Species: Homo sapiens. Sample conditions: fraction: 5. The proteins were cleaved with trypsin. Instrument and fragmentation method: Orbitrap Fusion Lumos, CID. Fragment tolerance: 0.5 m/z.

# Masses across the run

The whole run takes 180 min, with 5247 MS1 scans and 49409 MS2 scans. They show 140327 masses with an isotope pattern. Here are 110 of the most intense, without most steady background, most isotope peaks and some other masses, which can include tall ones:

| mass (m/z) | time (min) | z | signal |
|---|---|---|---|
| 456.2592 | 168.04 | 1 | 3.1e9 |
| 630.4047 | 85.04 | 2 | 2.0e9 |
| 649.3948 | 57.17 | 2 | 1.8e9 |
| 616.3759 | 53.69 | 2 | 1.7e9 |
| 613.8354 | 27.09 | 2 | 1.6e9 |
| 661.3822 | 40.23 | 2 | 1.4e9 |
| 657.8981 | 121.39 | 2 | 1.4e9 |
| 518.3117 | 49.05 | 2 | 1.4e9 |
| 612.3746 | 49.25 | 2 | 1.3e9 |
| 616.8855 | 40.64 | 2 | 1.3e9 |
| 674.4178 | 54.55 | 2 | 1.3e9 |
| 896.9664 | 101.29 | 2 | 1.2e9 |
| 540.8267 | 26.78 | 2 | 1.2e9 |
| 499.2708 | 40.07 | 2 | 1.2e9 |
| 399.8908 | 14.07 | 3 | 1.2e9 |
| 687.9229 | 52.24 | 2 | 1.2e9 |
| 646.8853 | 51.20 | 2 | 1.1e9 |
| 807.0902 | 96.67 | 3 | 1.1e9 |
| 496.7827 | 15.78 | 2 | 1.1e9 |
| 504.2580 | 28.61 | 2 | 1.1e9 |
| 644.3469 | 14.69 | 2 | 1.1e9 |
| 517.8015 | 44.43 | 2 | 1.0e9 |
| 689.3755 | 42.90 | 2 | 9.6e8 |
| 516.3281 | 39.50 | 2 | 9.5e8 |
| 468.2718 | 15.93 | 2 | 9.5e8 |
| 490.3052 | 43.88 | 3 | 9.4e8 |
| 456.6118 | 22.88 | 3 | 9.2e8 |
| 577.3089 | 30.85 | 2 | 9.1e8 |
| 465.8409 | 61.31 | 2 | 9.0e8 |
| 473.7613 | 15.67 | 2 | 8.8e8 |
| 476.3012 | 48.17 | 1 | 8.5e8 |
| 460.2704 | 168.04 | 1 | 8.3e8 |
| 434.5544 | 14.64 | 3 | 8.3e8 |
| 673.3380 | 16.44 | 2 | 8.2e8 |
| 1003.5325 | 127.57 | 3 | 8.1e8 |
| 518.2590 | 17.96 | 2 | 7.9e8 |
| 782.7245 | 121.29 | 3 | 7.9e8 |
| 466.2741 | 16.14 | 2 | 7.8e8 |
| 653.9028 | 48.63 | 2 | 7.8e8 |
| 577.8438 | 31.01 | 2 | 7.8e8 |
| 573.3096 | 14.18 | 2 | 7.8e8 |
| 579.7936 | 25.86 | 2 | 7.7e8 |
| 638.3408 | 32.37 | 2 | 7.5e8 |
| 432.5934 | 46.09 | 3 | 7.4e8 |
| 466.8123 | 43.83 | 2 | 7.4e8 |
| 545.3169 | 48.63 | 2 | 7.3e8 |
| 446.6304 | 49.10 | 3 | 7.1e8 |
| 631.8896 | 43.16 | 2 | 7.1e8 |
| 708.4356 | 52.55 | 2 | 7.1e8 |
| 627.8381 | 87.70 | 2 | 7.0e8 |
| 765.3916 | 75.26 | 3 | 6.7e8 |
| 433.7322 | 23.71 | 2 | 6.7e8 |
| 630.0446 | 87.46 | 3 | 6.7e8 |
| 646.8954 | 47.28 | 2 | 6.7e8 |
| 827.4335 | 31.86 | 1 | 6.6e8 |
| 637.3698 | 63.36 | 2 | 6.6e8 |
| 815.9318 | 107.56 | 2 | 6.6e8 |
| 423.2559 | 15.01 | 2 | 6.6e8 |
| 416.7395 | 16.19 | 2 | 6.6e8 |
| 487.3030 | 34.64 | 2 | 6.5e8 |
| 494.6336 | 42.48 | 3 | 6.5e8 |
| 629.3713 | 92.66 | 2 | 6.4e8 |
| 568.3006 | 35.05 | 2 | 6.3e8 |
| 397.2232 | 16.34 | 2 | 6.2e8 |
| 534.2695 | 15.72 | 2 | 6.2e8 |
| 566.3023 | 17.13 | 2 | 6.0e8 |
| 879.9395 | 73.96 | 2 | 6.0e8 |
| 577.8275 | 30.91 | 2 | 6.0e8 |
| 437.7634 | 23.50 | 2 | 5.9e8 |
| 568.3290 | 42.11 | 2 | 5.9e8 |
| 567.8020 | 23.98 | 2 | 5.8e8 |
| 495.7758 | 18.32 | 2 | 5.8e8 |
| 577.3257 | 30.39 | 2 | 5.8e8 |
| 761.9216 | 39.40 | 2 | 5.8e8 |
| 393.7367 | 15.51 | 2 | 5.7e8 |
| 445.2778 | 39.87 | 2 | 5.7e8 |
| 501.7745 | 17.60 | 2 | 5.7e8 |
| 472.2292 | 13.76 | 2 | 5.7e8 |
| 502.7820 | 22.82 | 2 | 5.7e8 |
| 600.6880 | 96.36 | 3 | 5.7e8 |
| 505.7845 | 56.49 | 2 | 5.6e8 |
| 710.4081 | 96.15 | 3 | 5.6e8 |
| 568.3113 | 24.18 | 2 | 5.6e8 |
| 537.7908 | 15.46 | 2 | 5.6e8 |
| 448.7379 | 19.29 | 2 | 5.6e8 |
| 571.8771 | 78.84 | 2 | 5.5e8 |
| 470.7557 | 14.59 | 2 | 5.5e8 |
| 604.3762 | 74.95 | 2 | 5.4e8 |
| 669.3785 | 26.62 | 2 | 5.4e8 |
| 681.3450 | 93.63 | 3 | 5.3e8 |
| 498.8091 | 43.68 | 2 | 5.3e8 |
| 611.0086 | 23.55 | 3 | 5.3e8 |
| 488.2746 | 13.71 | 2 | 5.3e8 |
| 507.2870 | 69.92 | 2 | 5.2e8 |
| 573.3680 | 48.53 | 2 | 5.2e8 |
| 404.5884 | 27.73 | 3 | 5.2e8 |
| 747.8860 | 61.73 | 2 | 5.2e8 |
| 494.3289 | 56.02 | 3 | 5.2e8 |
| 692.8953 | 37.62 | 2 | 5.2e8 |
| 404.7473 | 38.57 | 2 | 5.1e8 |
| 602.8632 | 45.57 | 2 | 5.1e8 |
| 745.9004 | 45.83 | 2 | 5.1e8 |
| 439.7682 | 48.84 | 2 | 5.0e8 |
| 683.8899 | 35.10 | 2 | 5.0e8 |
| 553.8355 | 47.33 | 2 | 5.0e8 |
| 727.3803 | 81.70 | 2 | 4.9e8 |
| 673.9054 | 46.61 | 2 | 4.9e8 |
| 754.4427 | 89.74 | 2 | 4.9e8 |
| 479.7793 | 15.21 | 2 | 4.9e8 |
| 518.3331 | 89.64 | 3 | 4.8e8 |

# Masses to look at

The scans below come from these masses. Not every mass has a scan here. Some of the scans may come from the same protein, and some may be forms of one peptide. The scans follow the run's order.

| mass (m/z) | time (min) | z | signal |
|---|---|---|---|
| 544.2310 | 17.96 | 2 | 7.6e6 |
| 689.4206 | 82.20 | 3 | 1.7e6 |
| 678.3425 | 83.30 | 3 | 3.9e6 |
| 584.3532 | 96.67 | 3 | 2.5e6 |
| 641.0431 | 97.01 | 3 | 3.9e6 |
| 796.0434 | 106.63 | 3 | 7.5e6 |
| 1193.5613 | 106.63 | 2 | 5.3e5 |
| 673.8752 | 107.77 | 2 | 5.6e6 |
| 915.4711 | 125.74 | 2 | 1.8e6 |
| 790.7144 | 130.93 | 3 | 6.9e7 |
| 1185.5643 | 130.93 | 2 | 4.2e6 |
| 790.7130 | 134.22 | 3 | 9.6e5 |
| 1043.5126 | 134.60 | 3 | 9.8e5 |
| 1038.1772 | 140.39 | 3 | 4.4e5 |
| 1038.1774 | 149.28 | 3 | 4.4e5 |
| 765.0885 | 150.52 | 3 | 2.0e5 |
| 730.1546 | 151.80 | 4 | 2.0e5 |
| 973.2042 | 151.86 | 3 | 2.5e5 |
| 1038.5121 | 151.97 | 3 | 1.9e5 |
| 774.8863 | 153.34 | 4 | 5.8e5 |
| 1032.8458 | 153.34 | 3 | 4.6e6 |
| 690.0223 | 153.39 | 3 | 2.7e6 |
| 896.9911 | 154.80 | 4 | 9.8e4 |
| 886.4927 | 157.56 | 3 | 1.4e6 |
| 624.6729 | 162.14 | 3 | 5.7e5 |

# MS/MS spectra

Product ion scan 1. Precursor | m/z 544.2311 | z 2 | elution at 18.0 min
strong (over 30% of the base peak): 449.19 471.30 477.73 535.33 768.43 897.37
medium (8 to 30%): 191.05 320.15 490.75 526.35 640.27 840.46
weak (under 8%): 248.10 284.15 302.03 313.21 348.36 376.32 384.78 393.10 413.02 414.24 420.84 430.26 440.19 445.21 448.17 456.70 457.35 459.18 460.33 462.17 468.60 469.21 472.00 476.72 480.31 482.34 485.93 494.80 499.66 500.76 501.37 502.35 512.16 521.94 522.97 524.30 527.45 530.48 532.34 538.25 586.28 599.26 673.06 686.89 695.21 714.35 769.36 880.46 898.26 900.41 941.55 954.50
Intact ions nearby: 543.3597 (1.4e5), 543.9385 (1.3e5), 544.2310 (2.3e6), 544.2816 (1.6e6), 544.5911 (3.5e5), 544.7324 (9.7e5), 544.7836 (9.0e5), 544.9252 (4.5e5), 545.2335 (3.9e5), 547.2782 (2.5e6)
Putative IDs:
#1 [+229.1629]-YSC[+57.0215]QEGD (0.99)
Peak annotations:
m/z 191.05: y2
m/z 302.03: y3-H2O
m/z 320.15: y3
m/z 393.10: b1
m/z 448.17: y4
m/z 462.17: b2-H2O
m/z 480.31: b2
m/z 535.33: prec-H2O++
m/z 640.27: b3
m/z 695.21: y6
m/z 768.43: b4
m/z 769.36: b4 iso1
m/z 897.37: b5
m/z 898.26: b5 iso1
m/z 954.50: b6

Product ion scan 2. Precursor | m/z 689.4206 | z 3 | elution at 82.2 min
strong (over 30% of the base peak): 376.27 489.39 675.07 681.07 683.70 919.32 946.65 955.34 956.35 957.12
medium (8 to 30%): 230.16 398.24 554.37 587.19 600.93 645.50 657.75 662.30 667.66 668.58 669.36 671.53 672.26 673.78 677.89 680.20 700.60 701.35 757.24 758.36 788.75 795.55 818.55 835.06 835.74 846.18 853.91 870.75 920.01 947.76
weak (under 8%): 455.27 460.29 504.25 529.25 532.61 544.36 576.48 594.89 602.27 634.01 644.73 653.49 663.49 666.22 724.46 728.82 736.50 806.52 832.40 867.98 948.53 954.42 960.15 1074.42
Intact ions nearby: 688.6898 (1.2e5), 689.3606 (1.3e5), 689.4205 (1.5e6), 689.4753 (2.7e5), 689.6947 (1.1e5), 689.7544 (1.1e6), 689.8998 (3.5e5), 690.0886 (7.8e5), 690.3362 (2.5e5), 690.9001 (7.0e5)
Putative IDs:
#1 [+229.1629]-PAGVLGAVNK[+229.1629]PLSATGR (0.99)
Peak annotations:
m/z 398.24: b2
m/z 455.27: b3
m/z 554.37: b4
m/z 587.19: y9++ or y6-NH3
m/z 672.26: y11++
m/z 700.60: y12++
m/z 701.35: y7
m/z 724.46: b6
m/z 757.24: y13++
m/z 788.75: b12++
m/z 795.55: b7
m/z 806.52: y14++
m/z 835.06: y15++
m/z 870.75: y16++
m/z 946.65: b16++

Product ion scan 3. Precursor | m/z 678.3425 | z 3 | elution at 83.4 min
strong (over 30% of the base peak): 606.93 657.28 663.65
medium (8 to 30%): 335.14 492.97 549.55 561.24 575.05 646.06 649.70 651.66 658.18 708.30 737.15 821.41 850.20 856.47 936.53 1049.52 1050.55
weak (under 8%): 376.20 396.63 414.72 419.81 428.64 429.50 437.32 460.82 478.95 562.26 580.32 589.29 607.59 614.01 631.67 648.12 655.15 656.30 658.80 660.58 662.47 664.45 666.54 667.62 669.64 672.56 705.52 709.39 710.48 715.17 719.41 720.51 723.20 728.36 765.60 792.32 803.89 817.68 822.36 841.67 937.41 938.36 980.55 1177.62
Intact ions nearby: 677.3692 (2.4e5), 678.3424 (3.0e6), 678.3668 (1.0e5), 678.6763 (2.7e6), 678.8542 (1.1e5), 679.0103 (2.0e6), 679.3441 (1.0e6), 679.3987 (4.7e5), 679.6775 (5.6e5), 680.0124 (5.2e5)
Putative IDs:
#1 [+229.1629]-M[+15.9949]QLTHQLDLFPEC[+57.0215]R (0.99)
Peak annotations:
m/z 335.14: y2
m/z 492.97: b6++
m/z 549.55: b7++
m/z 561.24: y4
m/z 562.26: y4 iso1
m/z 589.29: y9++
m/z 606.93: b8++
m/z 663.65: b9++
m/z 708.30: y5
m/z 709.39: y5 iso1
m/z 719.41: b4
m/z 720.51: b4 iso1
m/z 737.15: b10++
m/z 821.41: y6
m/z 822.36: y6 iso1
m/z 850.20: b12++
m/z 856.47: b5
m/z 936.53: y7
m/z 937.41: y7 iso1
m/z 1049.52: y8
m/z 1177.62: y9

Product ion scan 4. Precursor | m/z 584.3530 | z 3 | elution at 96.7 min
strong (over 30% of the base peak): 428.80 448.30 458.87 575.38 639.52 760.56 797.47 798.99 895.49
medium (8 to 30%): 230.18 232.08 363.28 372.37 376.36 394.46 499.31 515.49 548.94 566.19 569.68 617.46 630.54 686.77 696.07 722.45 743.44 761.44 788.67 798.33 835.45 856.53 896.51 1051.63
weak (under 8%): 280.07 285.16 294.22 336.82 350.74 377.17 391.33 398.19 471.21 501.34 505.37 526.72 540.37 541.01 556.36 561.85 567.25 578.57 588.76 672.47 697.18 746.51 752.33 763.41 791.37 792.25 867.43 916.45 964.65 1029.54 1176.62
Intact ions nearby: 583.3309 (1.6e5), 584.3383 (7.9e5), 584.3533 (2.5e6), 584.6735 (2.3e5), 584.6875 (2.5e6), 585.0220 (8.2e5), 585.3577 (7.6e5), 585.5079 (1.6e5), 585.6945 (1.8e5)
Putative IDs:
#1 [+229.1629]-K[+229.1629]ISELFTLEGR (0.99)
Peak annotations:
m/z 232.08: y2
m/z 294.22: b1++
m/z 394.46: b3++
m/z 458.87: b4++
m/z 515.49: b5++
m/z 575.38: y5
m/z 578.57: prec-H2O+++
m/z 630.54: b7-H2O++
m/z 639.52: b7++
m/z 672.47: a2
m/z 696.07: b8++
m/z 722.45: y6
m/z 760.56: b9++
m/z 835.45: y7
m/z 916.45: b4
m/z 964.65: y8
m/z 1029.54: b5
m/z 1051.63: y9
m/z 1176.62: b6

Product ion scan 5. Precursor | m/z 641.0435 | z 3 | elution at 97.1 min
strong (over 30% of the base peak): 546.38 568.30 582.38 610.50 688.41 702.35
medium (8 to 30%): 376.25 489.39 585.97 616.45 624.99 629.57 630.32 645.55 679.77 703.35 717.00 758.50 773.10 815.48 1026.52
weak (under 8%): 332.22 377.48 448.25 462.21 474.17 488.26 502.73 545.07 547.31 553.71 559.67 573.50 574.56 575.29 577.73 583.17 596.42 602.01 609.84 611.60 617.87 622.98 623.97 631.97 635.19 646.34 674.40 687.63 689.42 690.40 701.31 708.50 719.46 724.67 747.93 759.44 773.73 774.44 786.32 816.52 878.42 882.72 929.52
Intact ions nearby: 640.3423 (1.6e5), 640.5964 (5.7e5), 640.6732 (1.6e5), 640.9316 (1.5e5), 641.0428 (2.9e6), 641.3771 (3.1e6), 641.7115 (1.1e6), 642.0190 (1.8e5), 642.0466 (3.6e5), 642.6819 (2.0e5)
Putative IDs:
#1 [+229.1629]-EDLDLPNHLVGLK[+229.1629] (0.99)
Peak annotations:
m/z 376.25: y1
m/z 474.17: b2
m/z 489.39: y2
m/z 546.38: y3
m/z 547.31: y3 iso1
m/z 582.38: b8++
m/z 610.50: y9++
m/z 630.32: b9-NH3++ or b9-H2O++
m/z 645.55: y4
m/z 679.77: b10-H2O++ or b10-NH3++
m/z 688.41: b10++
m/z 702.35: b4
m/z 703.35: b4 iso1
m/z 717.00: b11++
m/z 758.50: y5
m/z 759.44: y5 iso1
m/z 815.48: b5
m/z 816.52: b5 iso1
m/z 1026.52: b7

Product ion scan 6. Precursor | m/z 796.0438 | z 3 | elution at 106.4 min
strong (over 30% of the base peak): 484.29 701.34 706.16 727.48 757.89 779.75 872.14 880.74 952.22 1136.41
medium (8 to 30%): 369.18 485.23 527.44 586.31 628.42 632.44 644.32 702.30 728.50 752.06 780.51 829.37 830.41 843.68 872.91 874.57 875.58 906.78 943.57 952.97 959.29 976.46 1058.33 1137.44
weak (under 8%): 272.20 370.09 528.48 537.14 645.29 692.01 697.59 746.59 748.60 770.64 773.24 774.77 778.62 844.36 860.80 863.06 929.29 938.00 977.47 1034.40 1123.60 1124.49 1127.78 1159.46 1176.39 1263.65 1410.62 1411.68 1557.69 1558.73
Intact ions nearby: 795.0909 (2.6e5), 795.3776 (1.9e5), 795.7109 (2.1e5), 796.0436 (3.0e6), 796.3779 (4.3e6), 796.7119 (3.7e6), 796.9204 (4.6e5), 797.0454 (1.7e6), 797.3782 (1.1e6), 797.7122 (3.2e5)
Putative IDs:
#1 [+229.1629]-ALITVM[+15.9949]C[+57.0215]NDFFQGC[+57.0215]PDRP (0.99)
Peak annotations:
m/z 272.20: y2
m/z 369.18: y3-H2O
m/z 370.09: y3-H2O iso1
m/z 484.29: y4
m/z 485.23: y4 iso1
m/z 527.44: b3
m/z 528.48: b3 iso1
m/z 628.42: b4
m/z 632.44: b9++
m/z 644.32: y5
m/z 645.29: y5 iso1
m/z 701.34: y6
m/z 702.30: y6 iso1
m/z 706.16: b10++
m/z 727.48: b5
m/z 728.50: b5 iso1
m/z 770.64: b11-H2O++
m/z 779.75: b11++
m/z 829.37: y7
m/z 843.68: b12++
m/z 863.06: b13-H2O++
m/z 872.14: b13++
m/z 874.57: b6
m/z 875.58: b6 iso1
m/z 952.22: b14++
m/z 976.46: y8
m/z 977.47: y8 iso1
m/z 1058.33: b16++
m/z 1123.60: y9
m/z 1124.49: y9 iso1
m/z 1136.41: b17++
m/z 1263.65: b9
m/z 1410.62: b10
m/z 1557.69: b11
m/z 1558.73: b11 iso1

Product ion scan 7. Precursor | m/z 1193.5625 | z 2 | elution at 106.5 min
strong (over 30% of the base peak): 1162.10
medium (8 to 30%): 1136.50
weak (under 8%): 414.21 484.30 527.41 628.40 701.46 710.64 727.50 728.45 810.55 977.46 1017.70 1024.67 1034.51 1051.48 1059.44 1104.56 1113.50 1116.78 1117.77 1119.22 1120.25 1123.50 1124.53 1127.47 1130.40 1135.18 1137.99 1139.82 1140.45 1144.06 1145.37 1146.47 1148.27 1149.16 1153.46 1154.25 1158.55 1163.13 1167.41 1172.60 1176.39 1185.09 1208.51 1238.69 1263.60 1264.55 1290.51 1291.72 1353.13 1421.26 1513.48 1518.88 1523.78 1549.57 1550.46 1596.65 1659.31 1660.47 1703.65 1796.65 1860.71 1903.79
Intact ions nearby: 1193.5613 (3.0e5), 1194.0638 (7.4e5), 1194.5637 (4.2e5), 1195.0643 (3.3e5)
Same neutral mass as scan 6, in a different charge state and at about the same time. Shared peaks include scan 6's b3, b5, b9, b17++ and y9.
Putative IDs:
#1 [+229.1629]-ALITVM[+15.9949]C[+57.0215]NDFFQGC[+57.0215]PDRP (0.90)
Peak annotations:
m/z 527.41: b3
m/z 727.50: b5
m/z 728.45: b5 iso1
m/z 1123.50: y9
m/z 1136.50: b17++
m/z 1238.69: y10
m/z 1263.60: b9

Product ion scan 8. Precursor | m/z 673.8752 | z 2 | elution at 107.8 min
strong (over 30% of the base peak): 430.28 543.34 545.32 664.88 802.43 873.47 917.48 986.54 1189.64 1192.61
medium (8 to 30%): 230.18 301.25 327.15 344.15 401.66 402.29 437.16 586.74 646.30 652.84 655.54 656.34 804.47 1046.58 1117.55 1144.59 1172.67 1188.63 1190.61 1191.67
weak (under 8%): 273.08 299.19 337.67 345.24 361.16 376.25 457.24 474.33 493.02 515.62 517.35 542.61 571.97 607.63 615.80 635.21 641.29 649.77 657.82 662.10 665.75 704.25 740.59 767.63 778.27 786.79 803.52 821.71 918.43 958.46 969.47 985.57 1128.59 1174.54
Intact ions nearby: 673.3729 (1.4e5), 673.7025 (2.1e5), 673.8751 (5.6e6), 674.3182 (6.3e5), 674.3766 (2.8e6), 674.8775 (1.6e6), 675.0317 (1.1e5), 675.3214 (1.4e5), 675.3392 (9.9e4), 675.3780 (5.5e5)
Putative IDs:
#1 [+229.1629]-AELMQALWR (0.99)
Peak annotations:
m/z 301.25: b1
m/z 344.15: y2-NH3
m/z 361.16: y2
m/z 402.29: a2
m/z 430.28: b2
m/z 457.24: y3-NH3
m/z 474.33: y3
m/z 543.34: b3
m/z 545.32: y4
m/z 664.88: prec-H2O++
m/z 802.43: b5
m/z 803.52: b5 iso1
m/z 804.47: y6
m/z 873.47: b6
m/z 917.48: y7
m/z 918.43: y7 iso1
m/z 969.47: b7-NH3
m/z 986.54: b7
m/z 1046.58: y8
m/z 1172.67: b8

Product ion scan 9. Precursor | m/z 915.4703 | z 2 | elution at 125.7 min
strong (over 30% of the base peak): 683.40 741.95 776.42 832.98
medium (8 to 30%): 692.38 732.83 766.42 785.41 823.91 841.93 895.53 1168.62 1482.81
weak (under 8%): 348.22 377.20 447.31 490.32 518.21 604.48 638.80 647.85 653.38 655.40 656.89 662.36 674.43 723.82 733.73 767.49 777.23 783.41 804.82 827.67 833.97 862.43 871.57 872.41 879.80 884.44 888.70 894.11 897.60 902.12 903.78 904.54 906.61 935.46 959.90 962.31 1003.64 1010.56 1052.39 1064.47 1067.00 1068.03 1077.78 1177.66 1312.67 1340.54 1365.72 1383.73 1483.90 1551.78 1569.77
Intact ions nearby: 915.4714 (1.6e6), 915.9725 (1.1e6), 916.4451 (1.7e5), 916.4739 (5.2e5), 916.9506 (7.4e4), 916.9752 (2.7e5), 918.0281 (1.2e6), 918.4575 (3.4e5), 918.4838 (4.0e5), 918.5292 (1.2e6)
Putative IDs:
#1 [+229.1629]-FIYLEDGTGSAVSLE (0.99)
Peak annotations:
m/z 348.22: y3
m/z 377.20: b1
m/z 447.31: y4
m/z 490.32: b2
m/z 518.21: y5
m/z 653.38: b3
m/z 662.36: y7
m/z 766.42: b4
m/z 895.53: b5
m/z 906.61: prec-H2O++
m/z 935.46: y10
m/z 1010.56: b6
m/z 1064.47: y11
m/z 1168.62: b8
m/z 1177.66: y12
m/z 1312.67: b10
m/z 1340.54: y13
m/z 1365.72: b11-H2O
m/z 1383.73: b11
m/z 1482.81: b12
m/z 1483.90: b12 iso1
m/z 1551.78: b13-H2O
m/z 1569.77: b13

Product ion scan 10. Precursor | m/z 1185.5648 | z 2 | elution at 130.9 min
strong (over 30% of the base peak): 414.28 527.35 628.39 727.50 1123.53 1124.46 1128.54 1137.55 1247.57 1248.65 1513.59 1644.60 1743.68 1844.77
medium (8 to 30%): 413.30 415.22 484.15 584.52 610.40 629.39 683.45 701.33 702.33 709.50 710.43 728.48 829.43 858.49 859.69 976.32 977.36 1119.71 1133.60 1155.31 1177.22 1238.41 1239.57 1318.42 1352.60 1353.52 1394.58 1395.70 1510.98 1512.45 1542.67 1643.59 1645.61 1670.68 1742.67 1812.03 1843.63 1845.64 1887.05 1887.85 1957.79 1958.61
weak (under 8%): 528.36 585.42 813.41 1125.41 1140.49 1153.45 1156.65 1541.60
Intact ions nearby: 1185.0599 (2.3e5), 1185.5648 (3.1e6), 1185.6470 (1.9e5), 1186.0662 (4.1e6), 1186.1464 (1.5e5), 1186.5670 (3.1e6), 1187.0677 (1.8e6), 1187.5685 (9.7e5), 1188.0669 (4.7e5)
Compared with scan 6, this peptide measures about 15.99 Da lighter. Shared peaks include that scan's b3, b4, b5, y4, y6, y7, y8 and y9. Shifted by that mass: scan 6's b6 to 858.49, b9 to 1247.57, b10 to 1394.58, b11 to 1541.60.
Putative IDs:
#1 [+229.1629]-ALITVMC[+57.0215]NDFFQGC[+57.0215]PDRP (0.99)
Peak annotations:
m/z 414.28: b2
m/z 415.22: b2 iso1
m/z 484.15: y4
m/z 527.35: b3
m/z 528.36: b3 iso1
m/z 610.40: b4-H2O
m/z 628.39: b4
m/z 629.39: b4 iso1
m/z 701.33: y6
m/z 702.33: y6 iso1
m/z 709.50: b5-H2O
m/z 710.43: b5-H2O iso1
m/z 727.50: b5
m/z 728.48: b5 iso1
m/z 813.41: y13-H2O++
m/z 829.43: y7
m/z 858.49: b6
m/z 976.32: y8
m/z 1123.53: y9
m/z 1124.46: y9 iso1
m/z 1238.41: y10
m/z 1239.57: y10 iso1
m/z 1247.57: b9
m/z 1352.60: y11
m/z 1394.58: b10
m/z 1512.45: y12
m/z 1541.60: b11
m/z 1643.59: y13
m/z 1742.67: y14
m/z 1843.63: y15

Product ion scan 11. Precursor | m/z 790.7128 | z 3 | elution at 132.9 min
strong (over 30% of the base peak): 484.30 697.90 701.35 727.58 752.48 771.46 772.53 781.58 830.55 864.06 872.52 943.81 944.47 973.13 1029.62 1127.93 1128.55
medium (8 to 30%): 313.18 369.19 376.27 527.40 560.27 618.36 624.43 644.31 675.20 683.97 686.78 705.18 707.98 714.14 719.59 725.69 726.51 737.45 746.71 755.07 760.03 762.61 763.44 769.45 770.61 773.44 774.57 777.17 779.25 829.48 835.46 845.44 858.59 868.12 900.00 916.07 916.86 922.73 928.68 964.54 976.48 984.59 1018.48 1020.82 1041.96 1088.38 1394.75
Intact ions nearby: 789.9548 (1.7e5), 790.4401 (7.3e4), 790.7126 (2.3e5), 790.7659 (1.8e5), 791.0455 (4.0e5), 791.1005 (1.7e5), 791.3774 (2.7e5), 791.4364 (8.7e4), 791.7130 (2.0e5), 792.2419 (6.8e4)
The same neutral mass as scan 10, at another charge, but 2 min later. Shared peaks include that scan's b3, b5, b6, b10, y4, y6, y7 and y8.
Putative IDs:
#1 [+229.1629]-ALITVMC[+57.0215]NDFFQGC[+57.0215]PDRP (0.99)
Peak annotations:
m/z 369.19: y3-H2O
m/z 484.30: y4
m/z 527.40: b3
m/z 624.43: b9++
m/z 644.31: y5
m/z 697.90: b10++
m/z 701.35: y6
m/z 727.58: b5
m/z 762.61: b11-H2O++
m/z 771.46: b11++
m/z 829.48: y7
m/z 835.46: b12++
m/z 858.59: b6
m/z 864.06: b13++
m/z 922.73: y15++
m/z 943.81: b14++
m/z 976.48: y8
m/z 1018.48: b7
m/z 1127.93: b17++
m/z 1394.75: b10

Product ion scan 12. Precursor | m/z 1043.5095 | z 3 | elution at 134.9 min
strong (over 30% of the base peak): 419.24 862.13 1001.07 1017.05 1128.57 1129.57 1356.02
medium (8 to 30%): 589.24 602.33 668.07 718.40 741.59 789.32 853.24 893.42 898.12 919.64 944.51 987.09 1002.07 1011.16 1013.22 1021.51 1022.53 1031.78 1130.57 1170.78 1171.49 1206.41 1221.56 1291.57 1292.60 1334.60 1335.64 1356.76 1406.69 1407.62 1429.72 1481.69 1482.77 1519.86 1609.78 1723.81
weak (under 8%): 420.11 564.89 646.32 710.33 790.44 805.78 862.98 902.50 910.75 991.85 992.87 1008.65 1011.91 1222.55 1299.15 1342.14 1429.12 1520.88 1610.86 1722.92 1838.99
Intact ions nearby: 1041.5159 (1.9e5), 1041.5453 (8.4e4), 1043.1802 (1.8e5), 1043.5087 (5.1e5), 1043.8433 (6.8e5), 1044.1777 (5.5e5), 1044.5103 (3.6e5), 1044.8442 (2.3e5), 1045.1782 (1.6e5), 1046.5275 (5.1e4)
Putative IDs:
#1 [+229.1629]-DSEM[+15.9949]GQQSLLFQIDYPEIAEGIM[+15.9949]PR (0.99)
Peak annotations:
m/z 419.24: y3
m/z 420.11: y3 iso1
m/z 564.89: y10++
m/z 589.24: y5
m/z 646.32: y11++
m/z 718.40: y6
m/z 741.59: b11++
m/z 789.32: y7
m/z 790.44: y7 iso1
m/z 862.13: b13++
m/z 893.42: b6
m/z 898.12: y15++
m/z 902.50: y8
m/z 919.64: b14++
m/z 991.85: b15-H2O++
m/z 1001.07: b15++
m/z 1011.16: y17++
m/z 1021.51: b7
m/z 1022.53: b7 iso1
m/z 1128.57: y10
m/z 1129.57: y10 iso1
m/z 1170.78: b18++
m/z 1206.41: b19++
m/z 1221.56: b9
m/z 1222.55: b9 iso1
m/z 1291.57: y11
m/z 1292.60: y11 iso1
m/z 1299.15: b21++
m/z 1334.60: b10
m/z 1335.64: b10 iso1
m/z 1356.02: b22++
m/z 1406.69: y12
m/z 1407.62: y12 iso1
m/z 1429.12: b23++
m/z 1481.69: b11
m/z 1482.77: b11 iso1
m/z 1519.86: y13
m/z 1520.88: y13 iso1
m/z 1609.78: b12
m/z 1610.86: b12 iso1
m/z 1722.92: b13

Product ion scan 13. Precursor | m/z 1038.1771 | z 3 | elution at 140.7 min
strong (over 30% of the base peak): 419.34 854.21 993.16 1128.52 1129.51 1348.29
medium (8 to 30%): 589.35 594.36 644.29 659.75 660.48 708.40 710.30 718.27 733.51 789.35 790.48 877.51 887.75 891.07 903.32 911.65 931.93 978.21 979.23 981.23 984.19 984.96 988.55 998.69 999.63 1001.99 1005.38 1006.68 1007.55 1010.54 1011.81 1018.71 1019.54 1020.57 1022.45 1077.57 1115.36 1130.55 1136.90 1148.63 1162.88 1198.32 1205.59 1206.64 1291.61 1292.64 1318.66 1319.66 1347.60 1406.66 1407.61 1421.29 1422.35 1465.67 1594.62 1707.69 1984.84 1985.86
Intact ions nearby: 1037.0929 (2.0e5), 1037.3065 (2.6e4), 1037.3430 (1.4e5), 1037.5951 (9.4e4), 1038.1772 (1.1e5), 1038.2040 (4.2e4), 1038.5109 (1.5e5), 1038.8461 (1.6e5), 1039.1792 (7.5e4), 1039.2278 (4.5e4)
Relative to scan 12, the neutral mass is about 16.00 Da lighter. The peaks in common include that scan's y3, y5, y6, y7, y10, y11 and y12. Moved by the same mass: that scan's b6 to 877.51, b7 to 1005.38, b9 to 1205.59, b10 to 1318.66, b11 to 1465.67.
Putative IDs:
#1 [+229.1629]-DSEMGQQSLLFQIDYPEIAEGIM[+15.9949]PR (0.99)
Peak annotations:
m/z 419.34: y3
m/z 589.35: y5
m/z 718.27: y6
m/z 733.51: b11++
m/z 789.35: y7
m/z 854.21: b13++
m/z 877.51: b6
m/z 911.65: b14++
m/z 984.19: b15-H2O++
m/z 993.16: b15++
m/z 1001.99: y17-H2O++
m/z 1005.38: b7
m/z 1128.52: y10
m/z 1129.51: y10 iso1
m/z 1162.88: b18++
m/z 1198.32: b19++
m/z 1205.59: b9
m/z 1206.64: b9 iso1
m/z 1291.61: y11
m/z 1292.64: y11 iso1
m/z 1318.66: b10
m/z 1319.66: b10 iso1
m/z 1347.60: b22++
m/z 1406.66: y12
m/z 1407.61: y12 iso1
m/z 1421.29: b23++
m/z 1465.67: b11
m/z 1984.84: b15

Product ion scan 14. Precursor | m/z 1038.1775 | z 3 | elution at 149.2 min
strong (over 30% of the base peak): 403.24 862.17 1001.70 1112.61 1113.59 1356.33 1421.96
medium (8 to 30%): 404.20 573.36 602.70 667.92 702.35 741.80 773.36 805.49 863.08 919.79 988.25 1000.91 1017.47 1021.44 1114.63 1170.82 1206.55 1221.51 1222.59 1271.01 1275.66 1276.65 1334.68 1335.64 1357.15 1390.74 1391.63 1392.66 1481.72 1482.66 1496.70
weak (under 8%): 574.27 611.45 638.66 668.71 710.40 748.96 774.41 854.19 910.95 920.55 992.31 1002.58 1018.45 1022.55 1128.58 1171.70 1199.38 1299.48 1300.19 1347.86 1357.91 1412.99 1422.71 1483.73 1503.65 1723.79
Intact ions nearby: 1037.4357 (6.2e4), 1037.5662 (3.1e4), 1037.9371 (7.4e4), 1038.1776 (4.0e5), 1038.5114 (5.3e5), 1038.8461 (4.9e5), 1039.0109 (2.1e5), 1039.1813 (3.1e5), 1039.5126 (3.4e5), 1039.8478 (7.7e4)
Relative to scan 12, the neutral mass is about 16.00 Da lighter. Shared peaks include scan 12's b9, b10, b11, b13++, b14++, b15++, b18++ and b19++. Shifted by that mass: scan 12's y3 to 403.24, y5 to 573.36, y6 to 702.35, y7 to 773.36, y10 to 1112.61.
Putative IDs:
#1 [+229.1629]-DSEM[+15.9949]GQQSLLFQIDYPEIAEGIMPR (0.99)
Peak annotations:
m/z 403.24: y3
m/z 404.20: y3 iso1
m/z 573.36: y5
m/z 611.45: b9++
m/z 667.92: b10++
m/z 702.35: y6
m/z 773.36: y7
m/z 805.49: b12++
m/z 862.17: b13++
m/z 919.79: b14++
m/z 1000.91: b15++
m/z 1021.44: b7
m/z 1022.55: b7 iso1
m/z 1112.61: y10
m/z 1170.82: b18++
m/z 1206.55: b19++
m/z 1221.51: b9
m/z 1271.01: b20++
m/z 1275.66: y11
m/z 1276.65: y22++
m/z 1334.68: b10
m/z 1335.64: b10 iso1
m/z 1390.74: y12
m/z 1481.72: b11
m/z 1482.66: b11 iso1
m/z 1503.65: y13

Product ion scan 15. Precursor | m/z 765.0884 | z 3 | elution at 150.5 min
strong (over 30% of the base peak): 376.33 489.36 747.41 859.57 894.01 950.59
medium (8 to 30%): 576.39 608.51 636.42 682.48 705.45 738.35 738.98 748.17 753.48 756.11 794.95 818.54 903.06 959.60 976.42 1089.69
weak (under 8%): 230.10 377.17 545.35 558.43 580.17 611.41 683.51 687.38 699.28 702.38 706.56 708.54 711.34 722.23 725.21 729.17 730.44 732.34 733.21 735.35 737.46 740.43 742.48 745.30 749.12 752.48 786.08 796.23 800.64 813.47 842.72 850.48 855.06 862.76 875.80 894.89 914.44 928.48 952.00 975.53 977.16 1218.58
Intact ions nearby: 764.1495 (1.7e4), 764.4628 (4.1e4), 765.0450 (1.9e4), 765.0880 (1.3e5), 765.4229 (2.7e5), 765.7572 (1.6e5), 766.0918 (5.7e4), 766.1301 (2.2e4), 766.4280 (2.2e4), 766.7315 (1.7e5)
Putative IDs:
#1 [+229.1629]-NPQIMYLEQELESLK[+229.1629] (0.99)
Peak annotations:
m/z 376.33: y1
m/z 377.17: y1 iso1
m/z 489.36: y2
m/z 545.35: b7++
m/z 558.43: y3-H2O
m/z 576.39: y3
m/z 682.48: b4
m/z 683.51: b4 iso1
m/z 687.38: y4-H2O
m/z 705.45: y4
m/z 706.56: y4 iso1
m/z 738.35: b10++
m/z 794.95: b11++
m/z 813.47: b5
m/z 818.54: y5
m/z 850.48: b12-H2O++
m/z 859.57: b12++
m/z 894.01: b13-H2O++
m/z 903.06: b13++
m/z 950.59: b14-H2O++
m/z 959.60: b14++
m/z 975.53: y14++
m/z 976.42: b6
m/z 1089.69: b7
m/z 1218.58: b8

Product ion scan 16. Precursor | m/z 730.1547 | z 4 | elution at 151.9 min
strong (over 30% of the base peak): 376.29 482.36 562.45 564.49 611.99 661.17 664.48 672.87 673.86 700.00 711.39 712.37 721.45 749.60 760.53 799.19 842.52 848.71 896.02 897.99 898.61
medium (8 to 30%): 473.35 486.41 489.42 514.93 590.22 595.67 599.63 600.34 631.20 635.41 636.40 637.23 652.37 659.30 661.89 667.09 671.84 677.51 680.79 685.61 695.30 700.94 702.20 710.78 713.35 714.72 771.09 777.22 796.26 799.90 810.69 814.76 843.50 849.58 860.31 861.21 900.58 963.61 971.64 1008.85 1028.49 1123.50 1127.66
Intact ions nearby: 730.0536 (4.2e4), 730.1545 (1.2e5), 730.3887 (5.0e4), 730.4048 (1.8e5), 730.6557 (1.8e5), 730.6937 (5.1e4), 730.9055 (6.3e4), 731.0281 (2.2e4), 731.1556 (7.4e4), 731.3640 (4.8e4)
Putative IDs:
#1 [+229.1629]-GLLC[+57.0215]GLGAGVAEAVVVVC[+57.0215]PM[+15.9949]ETIK[+229.1629] (0.99)
Peak annotations:
m/z 376.29: y1
m/z 482.36: y6++
m/z 489.42: y2
m/z 562.45: y7++
m/z 590.22: y3
m/z 611.99: y8++
m/z 664.48: b12++
m/z 700.00: b13++
m/z 712.37: b5-H2O
m/z 713.35: b5-H2O iso1
m/z 749.60: b14++
m/z 760.53: y11++
m/z 796.26: y12++
m/z 799.19: b15++
m/z 848.71: b16++
m/z 896.02: y14++
m/z 897.99: b17++
m/z 900.58: b7
m/z 963.61: y6
m/z 971.64: b8
m/z 1028.49: b9
m/z 1123.50: y7
m/z 1127.66: b10

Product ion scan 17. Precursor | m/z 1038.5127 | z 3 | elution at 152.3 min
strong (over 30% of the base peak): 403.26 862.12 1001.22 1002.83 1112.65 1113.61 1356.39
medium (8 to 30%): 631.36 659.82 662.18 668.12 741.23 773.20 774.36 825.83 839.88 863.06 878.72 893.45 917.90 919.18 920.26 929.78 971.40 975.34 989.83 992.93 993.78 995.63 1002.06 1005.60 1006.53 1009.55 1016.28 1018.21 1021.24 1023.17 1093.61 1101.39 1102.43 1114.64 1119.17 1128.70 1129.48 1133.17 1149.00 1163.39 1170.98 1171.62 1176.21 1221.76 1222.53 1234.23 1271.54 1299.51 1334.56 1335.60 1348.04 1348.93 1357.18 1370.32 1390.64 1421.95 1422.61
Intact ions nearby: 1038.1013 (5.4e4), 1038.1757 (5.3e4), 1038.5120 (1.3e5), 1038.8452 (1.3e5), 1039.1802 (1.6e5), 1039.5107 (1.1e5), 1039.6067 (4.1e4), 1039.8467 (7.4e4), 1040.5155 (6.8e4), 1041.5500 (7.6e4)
Putative IDs:
#1 [+229.1629]-DSEM[+15.9949]GQQSLLFQIDYPEIAEGIMPR with an M+1 precursor (0.85)
Peak annotations:
m/z 403.26: y3
m/z 773.20: y7
m/z 862.12: b13++
m/z 893.45: b6
m/z 1001.22: b15++
m/z 1002.83: y17++
m/z 1021.24: b7
m/z 1112.65: y10
m/z 1113.61: y10 iso1
m/z 1334.56: b10
m/z 1390.64: y12

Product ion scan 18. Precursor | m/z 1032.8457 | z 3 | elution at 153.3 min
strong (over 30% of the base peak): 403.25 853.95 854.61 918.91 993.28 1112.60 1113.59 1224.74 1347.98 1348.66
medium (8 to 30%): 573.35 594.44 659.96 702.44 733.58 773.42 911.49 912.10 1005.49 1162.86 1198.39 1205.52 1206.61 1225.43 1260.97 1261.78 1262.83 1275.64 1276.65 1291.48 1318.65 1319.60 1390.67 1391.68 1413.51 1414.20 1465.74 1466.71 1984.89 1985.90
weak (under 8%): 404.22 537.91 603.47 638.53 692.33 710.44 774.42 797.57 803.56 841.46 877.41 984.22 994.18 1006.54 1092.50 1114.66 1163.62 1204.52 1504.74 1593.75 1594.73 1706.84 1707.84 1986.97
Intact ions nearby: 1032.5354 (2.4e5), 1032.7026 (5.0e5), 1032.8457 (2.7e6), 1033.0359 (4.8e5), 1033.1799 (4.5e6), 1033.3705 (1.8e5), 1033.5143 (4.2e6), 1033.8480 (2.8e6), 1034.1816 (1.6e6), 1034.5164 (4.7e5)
Relative to scan 13, the neutral mass is about 15.99 Da lighter. The peaks in common include scan 13's b11++, b13++, b14++, b15, b15++, b18++, b19++ and b22++. Shifted by that mass, divided by the ion's charge: scan 13's b23++ to 1413.51, y3 to 403.25, y5 to 573.35, y6 to 702.44, y7 to 773.42.
Putative IDs:
#1 [+229.1629]-DSEMGQQSLLFQIDYPEIAEGIMPR (0.99)
Peak annotations:
m/z 403.25: y3
m/z 573.35: y5
m/z 603.47: b9++
m/z 638.53: y11++
m/z 659.96: b10++
m/z 692.33: b4
m/z 702.44: y6
m/z 733.58: b11++
m/z 773.42: y7
m/z 774.42: y7 iso1
m/z 797.57: b12++
m/z 853.95: b13++
m/z 877.41: b6
m/z 911.49: b14++
m/z 984.22: b15-H2O++
m/z 993.28: b15++
m/z 1005.49: b7
m/z 1006.54: b7 iso1
m/z 1092.50: b8
m/z 1112.60: y10
m/z 1113.59: y10 iso1
m/z 1162.86: b18++
m/z 1198.39: b19++
m/z 1205.52: b9
m/z 1206.61: b9 iso1
m/z 1275.64: y11
m/z 1276.65: y11 iso1
m/z 1291.48: b21++
m/z 1318.65: b10
m/z 1319.60: b10 iso1
m/z 1347.98: b22++
m/z 1390.67: y12
m/z 1391.68: y12 iso1
m/z 1413.51: b23++
m/z 1465.74: b11
m/z 1466.71: b11 iso1
m/z 1593.75: b12
m/z 1594.73: b12 iso1
m/z 1706.84: b13
m/z 1707.84: b13 iso1
m/z 1984.89: b15
m/z 1985.90: b15 iso1

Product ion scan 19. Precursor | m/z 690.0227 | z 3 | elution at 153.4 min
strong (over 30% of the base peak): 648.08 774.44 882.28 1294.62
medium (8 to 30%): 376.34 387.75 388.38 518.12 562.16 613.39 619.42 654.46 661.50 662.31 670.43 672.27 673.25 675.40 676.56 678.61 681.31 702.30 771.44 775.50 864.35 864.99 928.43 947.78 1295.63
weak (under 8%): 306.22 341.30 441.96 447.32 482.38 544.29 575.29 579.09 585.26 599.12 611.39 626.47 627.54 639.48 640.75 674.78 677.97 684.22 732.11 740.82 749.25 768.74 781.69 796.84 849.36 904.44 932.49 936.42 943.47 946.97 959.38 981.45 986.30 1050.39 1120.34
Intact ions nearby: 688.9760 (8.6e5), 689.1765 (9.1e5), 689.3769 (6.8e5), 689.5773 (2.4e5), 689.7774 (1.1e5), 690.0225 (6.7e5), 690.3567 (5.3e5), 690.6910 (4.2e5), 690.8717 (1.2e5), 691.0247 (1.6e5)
Putative IDs:
#1 [+229.1629]-FANIVPFDSWDQLMR (0.80)
Peak annotations:
m/z 306.22: y2
m/z 387.75: b5++
m/z 544.29: b3-H2O
m/z 562.16: b3
m/z 648.08: y10++
m/z 662.31: y5
m/z 675.40: b4
m/z 676.56: b4 iso1
m/z 684.22: prec-H2O+++
m/z 774.44: b5
m/z 775.50: b5 iso1
m/z 882.28: b13++
m/z 947.78: b14++
m/z 1050.39: y8
m/z 1294.62: y10
m/z 1295.63: y10 iso1

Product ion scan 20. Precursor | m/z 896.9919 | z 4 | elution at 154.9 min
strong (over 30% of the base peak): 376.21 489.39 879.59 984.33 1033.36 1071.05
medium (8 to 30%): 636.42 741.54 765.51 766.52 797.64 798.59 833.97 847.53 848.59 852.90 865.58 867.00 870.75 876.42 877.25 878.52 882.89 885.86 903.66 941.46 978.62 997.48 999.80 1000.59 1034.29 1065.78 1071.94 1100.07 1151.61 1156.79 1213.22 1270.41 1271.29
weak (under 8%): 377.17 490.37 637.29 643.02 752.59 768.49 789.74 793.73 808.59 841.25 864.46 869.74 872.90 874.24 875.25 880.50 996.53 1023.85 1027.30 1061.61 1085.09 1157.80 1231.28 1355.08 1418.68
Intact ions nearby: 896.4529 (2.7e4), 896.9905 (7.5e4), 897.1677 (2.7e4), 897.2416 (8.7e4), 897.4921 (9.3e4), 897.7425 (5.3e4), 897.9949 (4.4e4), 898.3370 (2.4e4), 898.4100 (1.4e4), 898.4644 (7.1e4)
Putative IDs:
#1 [+229.1629]-NSTELSEM[+15.9949]FPVLPGSHLLLNNPALEFIK[+229.1629] (0.90)
Peak annotations:
m/z 376.21: y1
m/z 377.17: y1 iso1
m/z 489.39: y2
m/z 490.37: y2 iso1
m/z 636.42: y3
m/z 637.29: y3 iso1
m/z 765.51: y4
m/z 766.52: y4 iso1
m/z 797.64: b12++
m/z 865.58: b14-H2O++
m/z 878.52: y5
m/z 996.53: y16++
m/z 1100.07: b18++
m/z 1151.61: y19++
m/z 1213.22: b20++
m/z 1270.41: b21++

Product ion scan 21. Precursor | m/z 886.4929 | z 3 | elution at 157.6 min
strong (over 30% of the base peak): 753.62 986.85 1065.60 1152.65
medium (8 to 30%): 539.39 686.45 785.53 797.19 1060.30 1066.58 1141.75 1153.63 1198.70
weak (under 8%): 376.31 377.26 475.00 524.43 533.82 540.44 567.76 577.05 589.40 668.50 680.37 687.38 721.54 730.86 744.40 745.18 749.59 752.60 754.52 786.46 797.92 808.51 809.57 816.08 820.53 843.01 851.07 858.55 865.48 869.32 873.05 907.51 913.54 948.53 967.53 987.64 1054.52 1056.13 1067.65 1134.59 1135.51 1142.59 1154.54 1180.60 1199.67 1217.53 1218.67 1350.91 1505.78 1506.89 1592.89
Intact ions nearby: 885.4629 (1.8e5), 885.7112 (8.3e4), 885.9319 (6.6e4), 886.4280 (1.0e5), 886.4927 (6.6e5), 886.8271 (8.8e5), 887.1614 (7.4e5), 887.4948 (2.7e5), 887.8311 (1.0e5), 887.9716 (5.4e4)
Putative IDs:
#1 [+229.1629]-FPDYLTVSPPIGDLQVFYK[+229.1629] (0.99)
Peak annotations:
m/z 376.31: y1
m/z 539.39: y2
m/z 540.44: y2 iso1
m/z 589.40: b3
m/z 668.50: y3-H2O
m/z 686.45: y3
m/z 687.38: y3 iso1
m/z 753.62: y11++
m/z 785.53: y4
m/z 786.46: y4 iso1
m/z 797.19: y12++
m/z 865.48: b5
m/z 873.05: b14++
m/z 913.54: y5
m/z 948.53: b6-H2O
m/z 986.85: b16++
m/z 1060.30: b17++
m/z 1065.60: b7
m/z 1066.58: b7 iso1
m/z 1134.59: b8-H2O
m/z 1141.75: y7 or b18++
m/z 1152.65: b8
m/z 1153.63: b8 iso1
m/z 1180.60: y8-H2O
m/z 1198.70: y8
m/z 1199.67: y8 iso1
m/z 1592.89: y12

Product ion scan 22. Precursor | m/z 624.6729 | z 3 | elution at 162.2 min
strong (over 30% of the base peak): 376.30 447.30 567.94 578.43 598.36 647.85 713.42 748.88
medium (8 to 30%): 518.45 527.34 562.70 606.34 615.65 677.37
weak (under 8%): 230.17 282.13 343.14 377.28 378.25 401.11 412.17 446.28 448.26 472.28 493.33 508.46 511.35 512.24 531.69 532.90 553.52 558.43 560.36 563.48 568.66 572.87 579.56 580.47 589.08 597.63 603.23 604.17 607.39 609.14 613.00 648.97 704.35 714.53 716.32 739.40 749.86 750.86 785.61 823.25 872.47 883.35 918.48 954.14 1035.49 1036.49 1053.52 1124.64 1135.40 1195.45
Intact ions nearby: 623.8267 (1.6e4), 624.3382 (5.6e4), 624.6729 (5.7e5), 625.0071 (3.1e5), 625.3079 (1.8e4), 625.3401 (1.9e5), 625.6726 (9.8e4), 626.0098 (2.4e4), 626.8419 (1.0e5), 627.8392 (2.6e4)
Putative IDs:
#1 [+229.1629]-M[+15.9949]LLC[+47.9847]EAVAAVMAK[+229.1629] (0.85)
Peak annotations:
m/z 376.30: y1
m/z 447.30: y2
m/z 448.26: y2 iso1
m/z 518.45: b7-H2O++
m/z 527.34: b7++
m/z 562.70: b8++
m/z 578.43: y3
m/z 579.56: y3 iso1
m/z 598.36: b9++
m/z 603.23: b3
m/z 604.17: b3 iso1
m/z 647.85: b10++
m/z 677.37: y4
m/z 713.42: b11++
m/z 748.88: b12++ or y12++
m/z 883.35: b5
m/z 1035.49: b7-H2O
m/z 1036.49: b7-H2O iso1
m/z 1053.52: b7
m/z 1195.45: b9

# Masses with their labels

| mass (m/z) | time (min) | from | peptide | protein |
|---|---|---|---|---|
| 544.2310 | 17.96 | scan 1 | [+229.1629]-YSC[+57.0215]QEGD | S100A2 |
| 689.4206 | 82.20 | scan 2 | [+229.1629]-PAGVLGAVNK[+229.1629]PLSATGR | PDS5A |
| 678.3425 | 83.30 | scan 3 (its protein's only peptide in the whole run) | [+229.1629]-M[+15.9949]QLTHQLDLFPEC[+57.0215]R | TPRKB (rests on one peptide) |
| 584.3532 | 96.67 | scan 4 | [+229.1629]-K[+229.1629]ISELFTLEGR | POLE |
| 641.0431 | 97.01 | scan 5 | [+229.1629]-EDLDLPNHLVGLK[+229.1629] | POLE |
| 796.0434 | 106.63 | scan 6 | [+229.1629]-ALITVM[+15.9949]C[+57.0215]NDFFQGC[+57.0215]PDRP | S100A2 |
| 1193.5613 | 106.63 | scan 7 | [+229.1629]-ALITVM[+15.9949]C[+57.0215]NDFFQGC[+57.0215]PDRP | S100A2 |
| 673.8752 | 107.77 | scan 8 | [+229.1629]-AELMQALWR | TRRAP |
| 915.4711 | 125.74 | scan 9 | [+229.1629]-FIYLEDGTGSAVSLE | TNFRSF10A |
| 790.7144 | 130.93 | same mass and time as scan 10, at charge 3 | [+229.1629]-ALITVMC[+57.0215]NDFFQGC[+57.0215]PDRP | S100A2 |
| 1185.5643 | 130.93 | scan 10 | [+229.1629]-ALITVMC[+57.0215]NDFFQGC[+57.0215]PDRP | S100A2 |
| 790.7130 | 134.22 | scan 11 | [+229.1629]-ALITVMC[+57.0215]NDFFQGC[+57.0215]PDRP | S100A2 |
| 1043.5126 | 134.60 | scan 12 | [+229.1629]-DSEM[+15.9949]GQQSLLFQIDYPEIAEGIM[+15.9949]PR | SF3A2 |
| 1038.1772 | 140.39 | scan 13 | [+229.1629]-DSEMGQQSLLFQIDYPEIAEGIM[+15.9949]PR | SF3A2 |
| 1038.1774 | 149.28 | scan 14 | [+229.1629]-DSEM[+15.9949]GQQSLLFQIDYPEIAEGIMPR | SF3A2 |
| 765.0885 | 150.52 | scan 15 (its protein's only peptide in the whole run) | [+229.1629]-NPQIMYLEQELESLK[+229.1629] | MTUS1 (rests on one peptide) |
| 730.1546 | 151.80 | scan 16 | [+229.1629]-GLLC[+57.0215]GLGAGVAEAVVVVC[+57.0215]PM[+15.9949]ETIK[+229.1629] | SLC25A1 |
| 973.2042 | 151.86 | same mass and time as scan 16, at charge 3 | [+229.1629]-GLLC[+57.0215]GLGAGVAEAVVVVC[+57.0215]PM[+15.9949]ETIK[+229.1629] | SLC25A1 |
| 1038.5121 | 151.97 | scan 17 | [+229.1629]-DSEM[+15.9949]GQQSLLFQIDYPEIAEGIMPR with an M+1 precursor | SF3A2 |
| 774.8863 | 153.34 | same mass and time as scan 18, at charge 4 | [+229.1629]-DSEMGQQSLLFQIDYPEIAEGIMPR | SF3A2 |
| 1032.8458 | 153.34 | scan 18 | [+229.1629]-DSEMGQQSLLFQIDYPEIAEGIMPR | SF3A2 |
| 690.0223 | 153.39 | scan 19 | [+229.1629]-FANIVPFDSWDQLMR (uncertain) | TNFRSF10A, if the peptide is right |
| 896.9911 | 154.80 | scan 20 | [+229.1629]-NSTELSEM[+15.9949]FPVLPGSHLLLNNPALEFIK[+229.1629] | POLE |
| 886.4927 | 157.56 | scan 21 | [+229.1629]-FPDYLTVSPPIGDLQVFYK[+229.1629] | RARS1 |
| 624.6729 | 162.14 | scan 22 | [+229.1629]-M[+15.9949]LLC[+47.9847]EAVAAVMAK[+229.1629] | RARS1 |

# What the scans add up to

- Scans 1, 6, 7, 10 and 11: 2 peptides of Protein S100-A2 (S100A2, P29034). These scans cover residues 20-26 and 81-98 of its 98 residues.
- Scans 4, 5 and 20: 3 peptides of DNA polymerase epsilon catalytic subunit A (POLE, Q07864). These scans cover residues 137-149, 1182-1192 and 2079-2106 of its 2286 residues.
- Scans 21 and 22: 2 peptides of Arginine--tRNA ligase, cytoplasmic (RARS1, P54136). These scans cover residues 256-274 and 635-647 of its 660 residues.